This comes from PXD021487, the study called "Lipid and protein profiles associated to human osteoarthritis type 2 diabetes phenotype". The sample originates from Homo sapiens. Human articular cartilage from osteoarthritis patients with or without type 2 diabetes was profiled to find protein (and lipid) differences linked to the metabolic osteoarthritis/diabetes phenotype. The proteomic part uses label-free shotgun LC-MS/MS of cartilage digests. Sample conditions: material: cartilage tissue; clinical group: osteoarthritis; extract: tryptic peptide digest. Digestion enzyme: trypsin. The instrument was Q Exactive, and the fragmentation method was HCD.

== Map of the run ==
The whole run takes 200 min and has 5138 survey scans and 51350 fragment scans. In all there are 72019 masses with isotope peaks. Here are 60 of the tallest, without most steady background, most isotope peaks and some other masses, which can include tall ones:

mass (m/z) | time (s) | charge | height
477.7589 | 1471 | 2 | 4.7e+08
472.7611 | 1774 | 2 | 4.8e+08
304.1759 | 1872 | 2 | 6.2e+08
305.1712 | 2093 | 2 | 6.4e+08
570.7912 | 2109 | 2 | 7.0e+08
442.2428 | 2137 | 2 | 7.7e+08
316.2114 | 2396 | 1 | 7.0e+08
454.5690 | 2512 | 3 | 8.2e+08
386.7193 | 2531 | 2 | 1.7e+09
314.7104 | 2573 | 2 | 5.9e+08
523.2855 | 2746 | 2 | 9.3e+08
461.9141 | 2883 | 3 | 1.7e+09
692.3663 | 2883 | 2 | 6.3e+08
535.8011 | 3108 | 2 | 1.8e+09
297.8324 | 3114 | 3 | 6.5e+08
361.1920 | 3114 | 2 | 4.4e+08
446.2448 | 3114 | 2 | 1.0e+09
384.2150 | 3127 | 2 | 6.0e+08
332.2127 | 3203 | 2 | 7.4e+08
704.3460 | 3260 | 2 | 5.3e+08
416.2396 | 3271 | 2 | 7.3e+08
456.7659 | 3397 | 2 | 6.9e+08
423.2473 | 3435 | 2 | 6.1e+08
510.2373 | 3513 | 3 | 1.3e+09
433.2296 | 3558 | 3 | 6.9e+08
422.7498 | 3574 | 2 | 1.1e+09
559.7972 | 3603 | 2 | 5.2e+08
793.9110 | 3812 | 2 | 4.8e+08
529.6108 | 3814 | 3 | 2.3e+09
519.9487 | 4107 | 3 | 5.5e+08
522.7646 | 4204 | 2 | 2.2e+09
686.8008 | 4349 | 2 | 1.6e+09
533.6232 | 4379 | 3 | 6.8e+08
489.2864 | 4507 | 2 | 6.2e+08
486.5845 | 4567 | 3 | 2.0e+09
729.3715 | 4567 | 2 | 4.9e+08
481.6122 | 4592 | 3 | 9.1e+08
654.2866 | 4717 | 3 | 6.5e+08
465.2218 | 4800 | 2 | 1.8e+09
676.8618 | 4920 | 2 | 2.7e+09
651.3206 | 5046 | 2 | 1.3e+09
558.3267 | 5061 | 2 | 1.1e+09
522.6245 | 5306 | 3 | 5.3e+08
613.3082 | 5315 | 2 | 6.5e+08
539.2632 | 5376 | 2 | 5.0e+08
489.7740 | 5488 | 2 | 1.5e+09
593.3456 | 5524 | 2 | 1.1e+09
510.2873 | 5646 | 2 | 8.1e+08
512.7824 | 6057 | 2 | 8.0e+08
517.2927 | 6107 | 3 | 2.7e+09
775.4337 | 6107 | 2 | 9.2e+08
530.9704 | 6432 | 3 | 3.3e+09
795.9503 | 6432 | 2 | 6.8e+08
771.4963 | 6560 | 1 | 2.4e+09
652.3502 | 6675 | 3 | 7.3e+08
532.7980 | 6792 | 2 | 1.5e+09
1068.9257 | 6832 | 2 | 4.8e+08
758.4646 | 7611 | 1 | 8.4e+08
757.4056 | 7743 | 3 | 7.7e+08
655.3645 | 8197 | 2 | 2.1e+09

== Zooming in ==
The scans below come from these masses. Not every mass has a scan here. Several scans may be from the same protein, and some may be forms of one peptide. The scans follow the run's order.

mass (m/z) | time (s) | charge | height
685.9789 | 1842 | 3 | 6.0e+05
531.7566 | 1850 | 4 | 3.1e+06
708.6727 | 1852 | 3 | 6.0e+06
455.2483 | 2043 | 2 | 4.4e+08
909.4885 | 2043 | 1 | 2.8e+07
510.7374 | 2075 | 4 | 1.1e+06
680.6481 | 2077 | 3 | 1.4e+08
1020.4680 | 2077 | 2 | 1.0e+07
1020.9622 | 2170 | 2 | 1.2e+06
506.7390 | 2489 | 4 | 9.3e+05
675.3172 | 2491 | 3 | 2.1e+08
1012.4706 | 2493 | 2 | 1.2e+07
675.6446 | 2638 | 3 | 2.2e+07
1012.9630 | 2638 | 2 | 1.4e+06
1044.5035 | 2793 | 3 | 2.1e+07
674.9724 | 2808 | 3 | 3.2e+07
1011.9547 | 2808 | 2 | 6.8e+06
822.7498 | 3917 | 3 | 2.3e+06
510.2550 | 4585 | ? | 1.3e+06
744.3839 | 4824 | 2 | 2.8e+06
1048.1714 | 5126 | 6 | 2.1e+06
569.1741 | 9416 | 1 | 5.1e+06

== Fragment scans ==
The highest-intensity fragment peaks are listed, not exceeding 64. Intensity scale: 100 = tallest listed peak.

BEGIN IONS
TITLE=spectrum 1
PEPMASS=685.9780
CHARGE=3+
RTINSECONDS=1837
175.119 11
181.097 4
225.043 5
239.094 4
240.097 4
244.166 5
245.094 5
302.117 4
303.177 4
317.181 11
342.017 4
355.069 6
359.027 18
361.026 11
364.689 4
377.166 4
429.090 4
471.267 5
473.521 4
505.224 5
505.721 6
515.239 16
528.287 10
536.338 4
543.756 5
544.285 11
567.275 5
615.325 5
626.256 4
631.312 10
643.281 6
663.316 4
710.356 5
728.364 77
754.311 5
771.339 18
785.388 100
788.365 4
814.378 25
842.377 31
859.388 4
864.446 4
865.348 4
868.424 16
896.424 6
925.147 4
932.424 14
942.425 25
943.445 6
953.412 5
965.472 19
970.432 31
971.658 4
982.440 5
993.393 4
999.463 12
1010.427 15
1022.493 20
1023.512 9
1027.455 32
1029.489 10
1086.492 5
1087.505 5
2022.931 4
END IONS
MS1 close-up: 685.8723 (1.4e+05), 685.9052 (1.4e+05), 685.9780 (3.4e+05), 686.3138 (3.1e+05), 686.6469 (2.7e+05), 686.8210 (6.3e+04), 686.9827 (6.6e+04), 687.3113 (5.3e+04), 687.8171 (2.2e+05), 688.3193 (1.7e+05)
Leading candidate: QGDRGEAGAQGPM[Oxidation]GP[Oxidation]SGPAGAR, 0.60; alternatively QGDRGEAGAQGP[Oxidation]MGP[Oxidation]SGPAGAR, 0.10
The site of the modification is ambiguous.
Peak identities, taking the likeliest candidate: 175.119 = y1 | 245.094 = PM[Oxidation] internal | 302.117 = GPM[Oxidation] internal | 303.177 = y3 | 364.689 = y8^2 | 377.166 = b8-18^2 | 471.267 = y5 | 505.224 = b11-18^2 | 505.721 = b11-17^2 | 515.239 = y11^2 | 528.287 = y6 | 543.756 = y12^2 | 615.325 = y7 | 626.256 = b6-17 | 643.281 = b6 | 710.356 = y8-18 | 728.364 = y8 | 754.311 = b8-17 | 771.339 = b8 | 785.388 = y9 | 814.378 = a9 | 842.377 = b9 | 868.424 = y10-64 | 932.424 = y10 | 953.412 = b10-17 | 970.432 = b10 | 999.463 = a11 | 1010.427 = b11-17 | 1027.455 = b11 | 1029.489 = y11 | 1086.492 = y12

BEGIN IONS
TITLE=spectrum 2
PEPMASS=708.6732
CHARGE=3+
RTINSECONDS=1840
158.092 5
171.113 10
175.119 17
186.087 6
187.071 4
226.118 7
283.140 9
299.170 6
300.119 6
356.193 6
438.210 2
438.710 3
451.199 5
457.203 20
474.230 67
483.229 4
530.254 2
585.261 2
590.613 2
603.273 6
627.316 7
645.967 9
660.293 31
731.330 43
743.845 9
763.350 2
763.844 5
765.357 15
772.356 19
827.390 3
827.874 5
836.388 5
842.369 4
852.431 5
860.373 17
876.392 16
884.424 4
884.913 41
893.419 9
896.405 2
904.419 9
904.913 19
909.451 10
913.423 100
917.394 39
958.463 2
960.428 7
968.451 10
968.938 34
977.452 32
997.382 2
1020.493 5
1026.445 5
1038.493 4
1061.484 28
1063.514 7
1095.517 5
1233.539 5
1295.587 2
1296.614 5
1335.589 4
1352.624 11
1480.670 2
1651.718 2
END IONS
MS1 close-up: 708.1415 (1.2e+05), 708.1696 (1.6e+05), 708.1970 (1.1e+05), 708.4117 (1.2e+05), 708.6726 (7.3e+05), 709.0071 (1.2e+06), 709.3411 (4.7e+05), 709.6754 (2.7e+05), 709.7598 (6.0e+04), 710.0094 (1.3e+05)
Leading candidate: none found

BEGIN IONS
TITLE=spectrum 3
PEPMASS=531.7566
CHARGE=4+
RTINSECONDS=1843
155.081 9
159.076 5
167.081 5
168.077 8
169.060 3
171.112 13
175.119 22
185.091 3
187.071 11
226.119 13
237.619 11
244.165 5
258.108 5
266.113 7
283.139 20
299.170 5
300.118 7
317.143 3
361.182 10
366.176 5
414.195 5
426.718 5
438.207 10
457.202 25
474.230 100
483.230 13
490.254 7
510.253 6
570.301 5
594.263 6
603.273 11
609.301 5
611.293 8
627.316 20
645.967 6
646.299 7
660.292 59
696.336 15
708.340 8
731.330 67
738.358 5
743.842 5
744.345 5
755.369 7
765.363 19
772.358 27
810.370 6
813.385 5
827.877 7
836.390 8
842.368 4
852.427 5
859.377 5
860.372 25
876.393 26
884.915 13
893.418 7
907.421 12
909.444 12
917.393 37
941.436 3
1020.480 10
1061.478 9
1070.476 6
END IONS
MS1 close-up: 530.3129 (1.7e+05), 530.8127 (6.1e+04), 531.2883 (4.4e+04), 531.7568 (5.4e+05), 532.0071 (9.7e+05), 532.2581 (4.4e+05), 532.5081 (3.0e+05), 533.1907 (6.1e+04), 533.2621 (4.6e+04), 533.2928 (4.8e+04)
Leading candidate: GIQGPQGP[Oxidation]RGDKGEAGEP[Oxidation]GER, 0.65
Peak identities: 155.081 = GP internal | 159.076 = GE-28 internal | 169.060 = GE-18 internal | 171.112 = b2 | 175.119 = y1 | 187.071 = GE internal | 226.119 = PQ internal | 237.619 = y4^2 | 258.108 = GEA internal | 283.139 = QGP internal | 299.170 = b3 | 300.118 = GEP[Oxidation] internal | 361.182 = y3 | 457.202 = y4-17 | 474.230 = y4 | 570.301 = P[Oxidation]RGDK internal | 603.273 = y5 | 627.316 = P[Oxidation]RGDKG internal | 660.292 = y6 | 731.330 = y7 | 743.842 = y14^2 | 744.345 = y14^2 iso1 | 772.358 = y15^2 | 827.877 = y16-17^2 | 836.390 = y16^2 | 842.368 = y8-18 | 860.372 = y8 | 876.393 = y17-17^2 | 884.915 = y17^2 | 917.393 = y9

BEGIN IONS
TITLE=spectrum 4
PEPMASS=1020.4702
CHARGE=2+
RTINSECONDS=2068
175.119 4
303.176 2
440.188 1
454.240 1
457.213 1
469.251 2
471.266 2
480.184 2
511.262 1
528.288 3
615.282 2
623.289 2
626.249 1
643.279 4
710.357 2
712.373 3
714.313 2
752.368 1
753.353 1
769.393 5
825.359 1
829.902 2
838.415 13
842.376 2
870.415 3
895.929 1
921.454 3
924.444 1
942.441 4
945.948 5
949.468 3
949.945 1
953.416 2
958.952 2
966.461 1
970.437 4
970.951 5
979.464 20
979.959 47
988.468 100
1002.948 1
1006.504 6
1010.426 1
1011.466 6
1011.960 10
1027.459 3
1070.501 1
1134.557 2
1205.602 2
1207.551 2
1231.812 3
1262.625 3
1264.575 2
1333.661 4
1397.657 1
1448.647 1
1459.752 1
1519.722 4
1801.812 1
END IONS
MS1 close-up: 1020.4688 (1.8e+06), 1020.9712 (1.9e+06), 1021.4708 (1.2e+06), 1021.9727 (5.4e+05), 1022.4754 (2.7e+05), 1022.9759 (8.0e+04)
Leading candidate: QGDRGEAGAQGPM[Oxidation]GPSGPAGAR, 0.99
Peak identities: 175.119 = y1 | 303.176 = y3 | 440.188 = b4-17 | 454.240 = y5-17 | 457.213 = b4 | 471.266 = y5 | 511.262 = y6-17 | 528.288 = y6 | 615.282 = a6 | 626.249 = b6-17 | 643.279 = b6 | 712.373 = y8 | 714.313 = b7 | 752.368 = y9-17 | 769.393 = y9 | 838.415 = y19-64^2 | 842.376 = b9 | 870.415 = y19^2 | 942.441 = a10 | 970.437 = b10 | 988.468 = prec-64^2 | 1006.504 = y12-64 | 1010.426 = b11-17 | 1011.466 = prec-18^2 | 1011.960 = prec-17^2 | 1027.459 = b11 | 1070.501 = y12 | 1134.557 = y13-64 | 1205.602 = y14-64 | 1207.551 = b13-64 | 1262.625 = y15-64 | 1333.661 = y16-64 | 1397.657 = y16 | 1448.647 = b16-64 | 1519.722 = y18-64 | 1801.812 = b21-64

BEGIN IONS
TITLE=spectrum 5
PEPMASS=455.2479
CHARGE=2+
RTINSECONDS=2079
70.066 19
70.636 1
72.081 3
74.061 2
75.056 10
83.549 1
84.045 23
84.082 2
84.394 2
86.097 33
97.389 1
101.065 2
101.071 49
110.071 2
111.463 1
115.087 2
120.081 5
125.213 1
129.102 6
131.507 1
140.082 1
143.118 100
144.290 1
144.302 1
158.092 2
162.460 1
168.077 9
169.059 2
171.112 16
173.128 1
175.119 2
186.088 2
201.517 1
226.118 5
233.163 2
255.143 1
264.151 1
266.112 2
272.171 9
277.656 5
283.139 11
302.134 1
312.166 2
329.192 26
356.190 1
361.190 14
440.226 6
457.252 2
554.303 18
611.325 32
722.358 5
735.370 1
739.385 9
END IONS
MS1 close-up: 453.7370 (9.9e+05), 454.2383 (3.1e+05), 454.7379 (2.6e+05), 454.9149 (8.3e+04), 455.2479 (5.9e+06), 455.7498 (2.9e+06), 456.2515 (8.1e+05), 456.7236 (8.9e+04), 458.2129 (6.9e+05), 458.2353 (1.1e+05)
Leading candidate: GIQGPQGPR, 0.99
Peak identities: 70.066 = P immonium | 84.045 = Q-17 immonium | 86.097 = L/I immonium | 101.071 = Q immonium | 143.118 = a2 | 158.092 = y1-17 | 171.112 = b2 | 175.119 = y1 | 186.088 = QG internal | 226.118 = PQ internal | 255.143 = y2-17 | 272.171 = y2 | 277.656 = y5^2 | 283.139 = QGP internal | 312.166 = y3-17 | 329.192 = y3 | 356.190 = b4 | 440.226 = y4-17 | 457.252 = y4 | 554.303 = y5 | 611.325 = y6 | 722.358 = y7-17 | 735.370 = b8 | 739.385 = y7

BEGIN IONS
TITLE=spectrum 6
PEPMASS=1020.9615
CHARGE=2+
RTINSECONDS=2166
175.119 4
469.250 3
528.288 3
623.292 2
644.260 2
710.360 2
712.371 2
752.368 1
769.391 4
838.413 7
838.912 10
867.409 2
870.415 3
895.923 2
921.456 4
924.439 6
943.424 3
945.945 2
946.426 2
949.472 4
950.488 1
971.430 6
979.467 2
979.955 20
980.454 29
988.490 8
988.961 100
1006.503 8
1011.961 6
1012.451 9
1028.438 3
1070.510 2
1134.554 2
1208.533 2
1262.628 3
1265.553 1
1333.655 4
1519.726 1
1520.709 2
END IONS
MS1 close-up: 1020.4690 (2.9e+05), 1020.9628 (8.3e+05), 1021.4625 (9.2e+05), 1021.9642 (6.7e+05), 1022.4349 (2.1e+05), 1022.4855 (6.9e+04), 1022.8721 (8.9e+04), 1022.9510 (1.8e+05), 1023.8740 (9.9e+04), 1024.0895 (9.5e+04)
Leading candidate: Q[Deamidated]GDRGEAGAQGPM[Oxidation]GPSGPAGAR, 0.50; alternatively Q[Deamidated]GDRGEAGAQGP[Oxidation]MGPSGPAGAR, 0.40
The site of the modification is ambiguous.
Peak identities, taking the likeliest candidate: 175.119 = y1 | 528.288 = y6 | 644.260 = b6 | 712.371 = y8 | 752.368 = y9-17 | 769.391 = y9 | 838.413 = y19-64^2 | 838.912 = y19-64^2 iso1 | 870.415 = y19^2 | 943.424 = a10 | 971.430 = b10 | 988.961 = prec-64^2 | 1006.503 = y12-64 | 1011.961 = prec-18^2 | 1012.451 = prec-17^2 | 1028.438 = b11 | 1070.510 = y12 | 1208.533 = b13-64 | 1262.628 = y15-64 | 1265.553 = b14-64 | 1333.655 = y16-64 | 1519.726 = y18-64

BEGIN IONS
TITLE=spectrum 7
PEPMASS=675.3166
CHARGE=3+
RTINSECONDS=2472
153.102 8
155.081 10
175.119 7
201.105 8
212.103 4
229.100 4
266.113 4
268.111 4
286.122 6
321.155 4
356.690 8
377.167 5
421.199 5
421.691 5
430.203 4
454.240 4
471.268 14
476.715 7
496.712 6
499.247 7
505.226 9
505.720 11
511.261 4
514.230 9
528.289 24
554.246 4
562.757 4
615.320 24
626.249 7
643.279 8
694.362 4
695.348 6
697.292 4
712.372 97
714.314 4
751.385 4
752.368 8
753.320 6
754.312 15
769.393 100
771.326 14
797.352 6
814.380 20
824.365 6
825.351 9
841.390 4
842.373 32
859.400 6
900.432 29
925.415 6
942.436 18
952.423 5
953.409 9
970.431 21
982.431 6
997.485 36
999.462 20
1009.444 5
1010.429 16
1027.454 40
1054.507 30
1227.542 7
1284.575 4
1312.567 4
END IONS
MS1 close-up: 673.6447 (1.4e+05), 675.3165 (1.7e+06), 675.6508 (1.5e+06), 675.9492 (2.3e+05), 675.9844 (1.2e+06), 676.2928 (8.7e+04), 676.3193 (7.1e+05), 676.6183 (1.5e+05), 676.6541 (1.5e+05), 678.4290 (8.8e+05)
Against scan 4, the neutral mass is about 16.00 Da lighter. The peaks in common include scan 4's b9, b10, b11, y1, y5, y6, y8 and y9. Moved by the same mass: scan 4's y12 to 1054.507.
Leading candidate: QGDRGEAGAQGPMGPSGPAGAR, 0.99
Peak identities: 155.081 = GP internal | 175.119 = y1 | 201.105 = PM-28 internal | 229.100 = PM internal | 286.122 = GPM internal | 356.690 = y8^2 | 377.167 = b8-18^2 | 421.691 = b9^2 | 454.240 = y5-17 | 471.268 = y5 | 476.715 = b10-18^2 | 499.247 = y11^2 | 505.226 = b11-18^2 | 505.720 = b11-17^2 | 511.261 = y6-17 | 528.289 = y6 | 554.246 = b12-17^2 | 562.757 = b12^2 | 615.320 = y7 | 626.249 = b6-17 | 643.279 = b6 | 694.362 = y8-18 | 695.348 = y8-17 | 697.292 = b7-17 | 712.372 = y8 | 714.314 = b7 | 751.385 = y9-18 | 752.368 = y9-17 | 753.320 = b8-18 | 754.312 = b8-17 | 769.393 = y9 | 814.380 = a9 | 824.365 = b9-18 | 825.351 = b9-17 | 842.373 = b9 | 900.432 = y10 | 925.415 = b21^2 | 942.436 = a10 | 952.423 = b10-18 | 953.409 = b10-17 | 970.431 = b10 | 997.485 = y11 | 999.462 = a11 | 1009.444 = b11-18 | 1010.429 = b11-17 | 1027.454 = b11 | 1054.507 = y12 | 1284.575 = a14 | 1312.567 = b14

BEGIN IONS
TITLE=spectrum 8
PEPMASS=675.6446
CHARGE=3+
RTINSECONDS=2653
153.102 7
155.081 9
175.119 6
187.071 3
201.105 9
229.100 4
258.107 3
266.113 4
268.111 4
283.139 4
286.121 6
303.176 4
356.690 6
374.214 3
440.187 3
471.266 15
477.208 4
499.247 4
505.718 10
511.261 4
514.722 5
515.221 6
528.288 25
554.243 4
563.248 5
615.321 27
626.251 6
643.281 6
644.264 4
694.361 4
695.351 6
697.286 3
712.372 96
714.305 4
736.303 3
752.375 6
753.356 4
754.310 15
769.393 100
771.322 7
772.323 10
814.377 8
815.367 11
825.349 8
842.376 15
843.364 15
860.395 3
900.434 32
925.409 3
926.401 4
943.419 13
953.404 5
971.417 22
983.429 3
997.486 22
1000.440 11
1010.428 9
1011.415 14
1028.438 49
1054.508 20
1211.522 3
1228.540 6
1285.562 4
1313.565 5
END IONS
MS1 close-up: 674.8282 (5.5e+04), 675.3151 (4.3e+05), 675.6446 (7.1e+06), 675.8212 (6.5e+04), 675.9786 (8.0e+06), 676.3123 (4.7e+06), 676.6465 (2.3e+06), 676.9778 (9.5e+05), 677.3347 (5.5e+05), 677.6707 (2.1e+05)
Compared with scan 7, the neutral mass is about 0.98 Da heavier. Shared peaks include scan 7's y7, y8, y8^2, y9, y10, y11, y11^2 and y12. Moved by the same mass, divided by the ion's charge: that scan's b6 to 644.264, b9 to 843.364, b10 to 971.417, b11 to 1028.438, b12^2 to 563.248.
Leading candidate: Q[Deamidated]GDRGEAGAQGPMGPSGPAGAR, 0.98
Peak identities: 155.081 = GP internal | 175.119 = y1 | 187.071 = b2 | 201.105 = PM-28 internal | 229.100 = PM internal | 258.107 = GEA internal | 283.139 = QGP internal | 286.121 = GPM internal | 303.176 = y3 | 356.690 = y8^2 | 374.214 = y4 | 440.187 = b4-18 | 471.266 = y5 | 477.208 = b10-18^2 | 499.247 = y11^2 | 505.718 = b11-18^2 | 511.261 = y6-17 | 514.722 = b11^2 | 515.221 = b5 | 528.288 = y6 | 554.243 = b12-18^2 | 563.248 = b12^2 | 615.321 = y7 | 626.251 = b6-18 | 644.264 = b6 | 694.361 = y8-18 | 695.351 = y8-17 | 697.286 = b7-18 | 712.372 = y8 | 754.310 = b8-18 | 769.393 = y9 | 772.323 = b8 | 815.367 = a9 | 825.349 = b9-18 | 843.364 = b9 | 900.434 = y10 | 943.419 = a10 | 953.404 = b10-18 | 971.417 = b10 | 997.486 = y11 | 1000.440 = a11 | 1010.428 = b11-18 | 1011.415 = b11-17 | 1028.438 = b11 | 1054.508 = y12

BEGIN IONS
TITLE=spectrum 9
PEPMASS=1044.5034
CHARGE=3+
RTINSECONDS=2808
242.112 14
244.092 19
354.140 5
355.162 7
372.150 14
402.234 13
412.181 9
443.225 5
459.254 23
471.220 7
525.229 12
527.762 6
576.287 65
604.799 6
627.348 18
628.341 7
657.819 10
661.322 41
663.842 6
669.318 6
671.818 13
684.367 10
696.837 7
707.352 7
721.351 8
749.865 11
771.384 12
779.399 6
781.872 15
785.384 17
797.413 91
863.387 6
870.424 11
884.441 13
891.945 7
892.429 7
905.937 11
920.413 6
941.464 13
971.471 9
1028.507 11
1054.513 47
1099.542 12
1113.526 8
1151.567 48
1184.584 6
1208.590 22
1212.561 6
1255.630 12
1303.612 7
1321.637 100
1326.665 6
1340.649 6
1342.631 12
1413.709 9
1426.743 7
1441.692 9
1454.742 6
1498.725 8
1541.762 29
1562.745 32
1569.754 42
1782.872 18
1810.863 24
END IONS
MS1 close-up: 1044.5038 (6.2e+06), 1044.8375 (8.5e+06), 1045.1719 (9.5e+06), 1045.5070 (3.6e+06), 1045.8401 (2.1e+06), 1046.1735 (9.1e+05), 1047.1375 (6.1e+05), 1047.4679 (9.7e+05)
Leading candidate: DGAAGVKGDRGETGAVGAP[Oxidation]GAP[Oxidation]GPP[Oxidation]GSP[Oxidation]GPAGPTGK, 0.75
Peak identities: 242.112 = GAP[Oxidation] internal | 244.092 = b3 | 354.140 = b5-18 | 355.162 = P[Oxidation]GAP[Oxidation] internal | 372.150 = b5 | 402.234 = y4 | 412.181 = P[Oxidation]GAP[Oxidation]G internal | 443.225 = a6 | 459.254 = y5 | 471.220 = b6 | 525.229 = P[Oxidation]GPP[Oxidation]GS internal | 527.762 = y12^2 | 576.287 = y13^2 | 604.799 = y14^2 | 627.348 = y7 | 661.322 = y15^2 | 671.818 = b15^2 | 684.367 = y8 | 696.837 = y16^2 | 721.351 = b16^2 | 749.865 = b17^2 | 779.399 = y9-18 | 781.872 = y18^2 | 785.384 = b18^2 | 797.413 = y9 | 870.424 = b20^2 | 884.441 = y10 | 905.937 = b21^2 | 941.464 = y11 | 1054.513 = y12 | 1113.526 = b12 | 1151.567 = y13 | 1208.590 = y14 | 1303.612 = y15-18 | 1321.637 = y15 | 1342.631 = b15 | 1413.709 = a16 | 1441.692 = b16 | 1498.725 = b17 | 1541.762 = a18 | 1562.745 = y18 | 1569.754 = b18 | 1782.872 = a21 | 1810.863 = b21

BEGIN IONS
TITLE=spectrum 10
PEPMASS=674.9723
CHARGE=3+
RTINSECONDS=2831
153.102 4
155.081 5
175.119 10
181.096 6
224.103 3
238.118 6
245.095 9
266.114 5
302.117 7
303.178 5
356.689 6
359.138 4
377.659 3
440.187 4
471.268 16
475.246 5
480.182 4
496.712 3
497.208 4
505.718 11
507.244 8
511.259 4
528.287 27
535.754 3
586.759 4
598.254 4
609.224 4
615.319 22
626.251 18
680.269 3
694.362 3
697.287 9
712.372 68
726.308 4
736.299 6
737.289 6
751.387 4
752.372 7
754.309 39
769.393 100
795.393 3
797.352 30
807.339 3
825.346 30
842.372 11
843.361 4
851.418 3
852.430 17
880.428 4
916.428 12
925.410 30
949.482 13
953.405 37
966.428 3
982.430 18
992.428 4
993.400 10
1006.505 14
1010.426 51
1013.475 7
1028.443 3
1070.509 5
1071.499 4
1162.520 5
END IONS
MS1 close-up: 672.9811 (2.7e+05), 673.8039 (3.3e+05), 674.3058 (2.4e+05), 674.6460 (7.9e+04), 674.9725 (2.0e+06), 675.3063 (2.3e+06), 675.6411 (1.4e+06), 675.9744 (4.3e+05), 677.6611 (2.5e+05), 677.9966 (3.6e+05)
Against scan 4, this peptide measures about 17.03 Da lighter. Recurring here: that scan's y1, y3, y5, y6, y8, y9 and y12. Moved by the same mass: that scan's b4 to 440.187, b6 to 626.251, b7 to 697.287, b9 to 825.346, b10 to 953.405.
Leading candidate: [Gln->pyro-Glu]-QGDRGEAGAQGPM[Oxidation]GPSGPAGAR, 0.99
Peak identities: 155.081 = GP internal | 175.119 = y1 | 245.095 = PM[Oxidation] internal | 302.117 = GPM[Oxidation] internal | 303.178 = y3 | 356.689 = y8^2 | 359.138 = GPM[Oxidation]G internal | 377.659 = b8^2 | 440.187 = b4 | 471.268 = y5 | 475.246 = y11-64^2 | 480.182 = b5-17 | 496.712 = b11-18^2 | 497.208 = b5 | 505.718 = b11^2 | 507.244 = y11^2 | 511.259 = y6-17 | 528.287 = y6 | 535.754 = y12^2 | 598.254 = a6 | 609.224 = b6-17 | 615.319 = y7 | 626.251 = b6 | 694.362 = y8-18 | 697.287 = b7 | 712.372 = y8 | 736.299 = b8-18 | 737.289 = b8-17 | 751.387 = y9-18 | 752.372 = y9-17 | 754.309 = b8 | 769.393 = y9 | 797.352 = a9 | 807.339 = b9-18 | 825.346 = b9 | 852.430 = y10-64 | 916.428 = y10 | 925.410 = a10 | 949.482 = y11-64 | 953.405 = b10 | 982.430 = a11 | 993.400 = b11-17 | 1006.505 = y12-64 | 1010.426 = b11 | 1013.475 = y11 | 1070.509 = y12

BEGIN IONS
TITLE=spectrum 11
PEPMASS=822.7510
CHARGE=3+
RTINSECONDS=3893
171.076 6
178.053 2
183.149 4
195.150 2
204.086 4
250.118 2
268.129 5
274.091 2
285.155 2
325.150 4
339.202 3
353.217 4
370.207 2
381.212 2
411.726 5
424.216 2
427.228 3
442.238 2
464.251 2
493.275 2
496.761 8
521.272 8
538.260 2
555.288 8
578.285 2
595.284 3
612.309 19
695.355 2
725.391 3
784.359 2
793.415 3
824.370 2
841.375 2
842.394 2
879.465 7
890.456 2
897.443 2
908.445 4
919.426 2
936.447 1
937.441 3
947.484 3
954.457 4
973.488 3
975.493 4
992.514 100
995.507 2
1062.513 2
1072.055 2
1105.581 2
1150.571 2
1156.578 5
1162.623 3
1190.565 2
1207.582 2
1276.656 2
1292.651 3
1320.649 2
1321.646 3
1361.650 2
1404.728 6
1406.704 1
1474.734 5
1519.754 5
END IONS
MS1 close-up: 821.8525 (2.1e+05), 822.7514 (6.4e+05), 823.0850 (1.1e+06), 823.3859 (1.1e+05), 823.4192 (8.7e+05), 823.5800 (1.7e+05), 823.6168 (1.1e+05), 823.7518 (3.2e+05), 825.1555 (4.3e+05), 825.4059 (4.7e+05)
Leading candidate: GPP[Oxidation]GPVGPSGKDGANGIP[Oxidation]GPIGP[Oxidation]P[Oxidation]GPR, 0.55; alternatively GP[Oxidation]PGPVGPSGKDGANGIP[Oxidation]GPIGP[Oxidation]P[Oxidation]GPR, 0.10; alternatively GPP[Oxidation]GPVGPSGKDGANGIP[Oxidation]GPIGPP[Oxidation]GP[Oxidation]R, 0.05
The site of the modification is ambiguous.
Peak identities, taking the likeliest candidate: 171.076 = P[Oxidation]G internal | 250.118 = b3-18 | 268.129 = b3 | 285.155 = NGI internal | 325.150 = b4 | 370.207 = PSGK internal | 381.212 = IP[Oxidation]GP internal | 411.726 = y8^2 | 424.216 = P[Oxidation]GPVG internal | 442.238 = y4 | 464.251 = PP[Oxidation]GPV internal | 493.275 = a6 | 496.761 = y10^2 | 521.272 = b6 | 538.260 = y5-17 | 555.288 = y5 | 578.285 = b7 | 595.284 = y6-17 | 612.309 = y6 | 725.391 = y7 | 879.465 = y9 | 947.484 = b11 | 973.488 = y21^2 | 975.493 = y10-17 | 992.514 = y10 | 1062.513 = b12 | 1105.581 = y11 | 1156.578 = y25^2 | 1162.623 = y12 | 1190.565 = b14 | 1276.656 = y13 | 1361.650 = b16 | 1404.728 = y15 | 1474.734 = b17 | 1519.754 = y16

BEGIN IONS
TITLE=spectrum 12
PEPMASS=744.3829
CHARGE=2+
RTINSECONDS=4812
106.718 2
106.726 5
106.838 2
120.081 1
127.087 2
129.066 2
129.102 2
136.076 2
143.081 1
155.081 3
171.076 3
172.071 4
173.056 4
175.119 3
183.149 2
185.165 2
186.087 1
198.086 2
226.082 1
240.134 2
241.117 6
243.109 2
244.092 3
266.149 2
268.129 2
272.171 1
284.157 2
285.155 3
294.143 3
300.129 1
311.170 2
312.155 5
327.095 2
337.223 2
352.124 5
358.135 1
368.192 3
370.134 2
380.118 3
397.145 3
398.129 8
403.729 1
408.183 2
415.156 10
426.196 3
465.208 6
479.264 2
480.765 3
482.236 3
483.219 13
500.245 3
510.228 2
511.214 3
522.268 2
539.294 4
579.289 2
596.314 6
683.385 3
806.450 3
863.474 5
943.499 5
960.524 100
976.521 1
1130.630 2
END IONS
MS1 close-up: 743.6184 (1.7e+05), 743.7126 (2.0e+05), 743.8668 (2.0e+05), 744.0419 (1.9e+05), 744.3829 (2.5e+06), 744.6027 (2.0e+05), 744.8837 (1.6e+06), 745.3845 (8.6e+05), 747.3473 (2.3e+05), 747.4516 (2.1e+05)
Leading candidate: DGANGIPGPIGPP[Oxidation]GPR, 0.70
Peak identities: 127.087 = PG-28 internal | 129.066 = GA internal | 143.081 = P[Oxidation]G-28 internal | 155.081 = PG internal | 171.076 = P[Oxidation]G internal | 172.071 = NG internal | 173.056 = b2 | 175.119 = y1 | 186.087 = AN internal | 226.082 = b3-18 | 243.109 = GAN internal | 244.092 = b3 | 268.129 = GPP[Oxidation] internal | 272.171 = y2 | 285.155 = NGI internal | 300.129 = GANG internal | 358.135 = b4 | 397.145 = b5-18 | 398.129 = b5-17 | 403.729 = y8^2 | 415.156 = b5 | 480.765 = y10^2 | 510.228 = b6-18 | 511.214 = b6-17 | 522.268 = y5-17 | 539.294 = y5 | 579.289 = y6-17 | 596.314 = y6 | 806.450 = y8 | 863.474 = y9 | 943.499 = y10-17 | 960.524 = y10 | 1130.630 = y12

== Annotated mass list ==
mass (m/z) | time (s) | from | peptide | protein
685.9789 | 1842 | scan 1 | QGDRGEAGAQGPM[Oxidation]GP[Oxidation]SGPAGAR (uncertain) | COL2A1, if the peptide is right
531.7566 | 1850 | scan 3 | GIQGPQGP[Oxidation]RGDKGEAGEP[Oxidation]GER (uncertain) | COL2A1, if the peptide is right
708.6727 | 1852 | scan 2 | unknown | -
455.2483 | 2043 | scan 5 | GIQGPQGPR | COL2A1
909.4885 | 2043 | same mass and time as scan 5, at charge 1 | GIQGPQGPR | COL2A1
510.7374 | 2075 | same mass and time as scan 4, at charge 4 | QGDRGEAGAQGPM[Oxidation]GPSGPAGAR | COL2A1
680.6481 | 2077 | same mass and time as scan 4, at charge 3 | QGDRGEAGAQGPM[Oxidation]GPSGPAGAR | COL2A1
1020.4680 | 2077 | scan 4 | QGDRGEAGAQGPM[Oxidation]GPSGPAGAR | COL2A1
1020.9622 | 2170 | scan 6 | Q[Deamidated]GDRGEAGAQGPM[Oxidation]GPSGPAGAR (site uncertain) | COL2A1
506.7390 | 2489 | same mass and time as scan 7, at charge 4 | QGDRGEAGAQGPMGPSGPAGAR | COL2A1
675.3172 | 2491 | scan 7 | QGDRGEAGAQGPMGPSGPAGAR | COL2A1
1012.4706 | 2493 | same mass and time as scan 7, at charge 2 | QGDRGEAGAQGPMGPSGPAGAR | COL2A1
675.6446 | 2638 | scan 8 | Q[Deamidated]GDRGEAGAQGPMGPSGPAGAR | COL2A1
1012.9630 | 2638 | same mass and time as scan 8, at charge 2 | Q[Deamidated]GDRGEAGAQGPMGPSGPAGAR | COL2A1
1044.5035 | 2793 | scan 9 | DGAAGVKGDRGETGAVGAP[Oxidation]GAP[Oxidation]GPP[Oxidation]GSP[Oxidation]GPAGPTGK (uncertain) | COL2A1, if the peptide is right
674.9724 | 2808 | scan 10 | [Gln->pyro-Glu]-QGDRGEAGAQGPM[Oxidation]GPSGPAGAR | COL2A1
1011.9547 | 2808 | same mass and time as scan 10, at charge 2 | [Gln->pyro-Glu]-QGDRGEAGAQGPM[Oxidation]GPSGPAGAR | COL2A1
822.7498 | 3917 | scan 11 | GPP[Oxidation]GPVGPSGKDGANGIP[Oxidation]GPIGP[Oxidation]P[Oxidation]GPR (uncertain) | COL2A1, if the peptide is right
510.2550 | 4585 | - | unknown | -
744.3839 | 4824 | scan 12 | DGANGIPGPIGPP[Oxidation]GPR (uncertain) | COL2A1, if the peptide is right
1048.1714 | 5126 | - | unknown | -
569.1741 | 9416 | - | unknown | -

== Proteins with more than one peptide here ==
- Scans 4, 5, 6, 7, 8 and 10: 2 peptides of Collagen alpha-1(II) chain (COL2A1, P02458). These scans cover residues 1085-1115 of its 1487 residues. Scans 1, 3, 9, 11 and 12 may belong here too.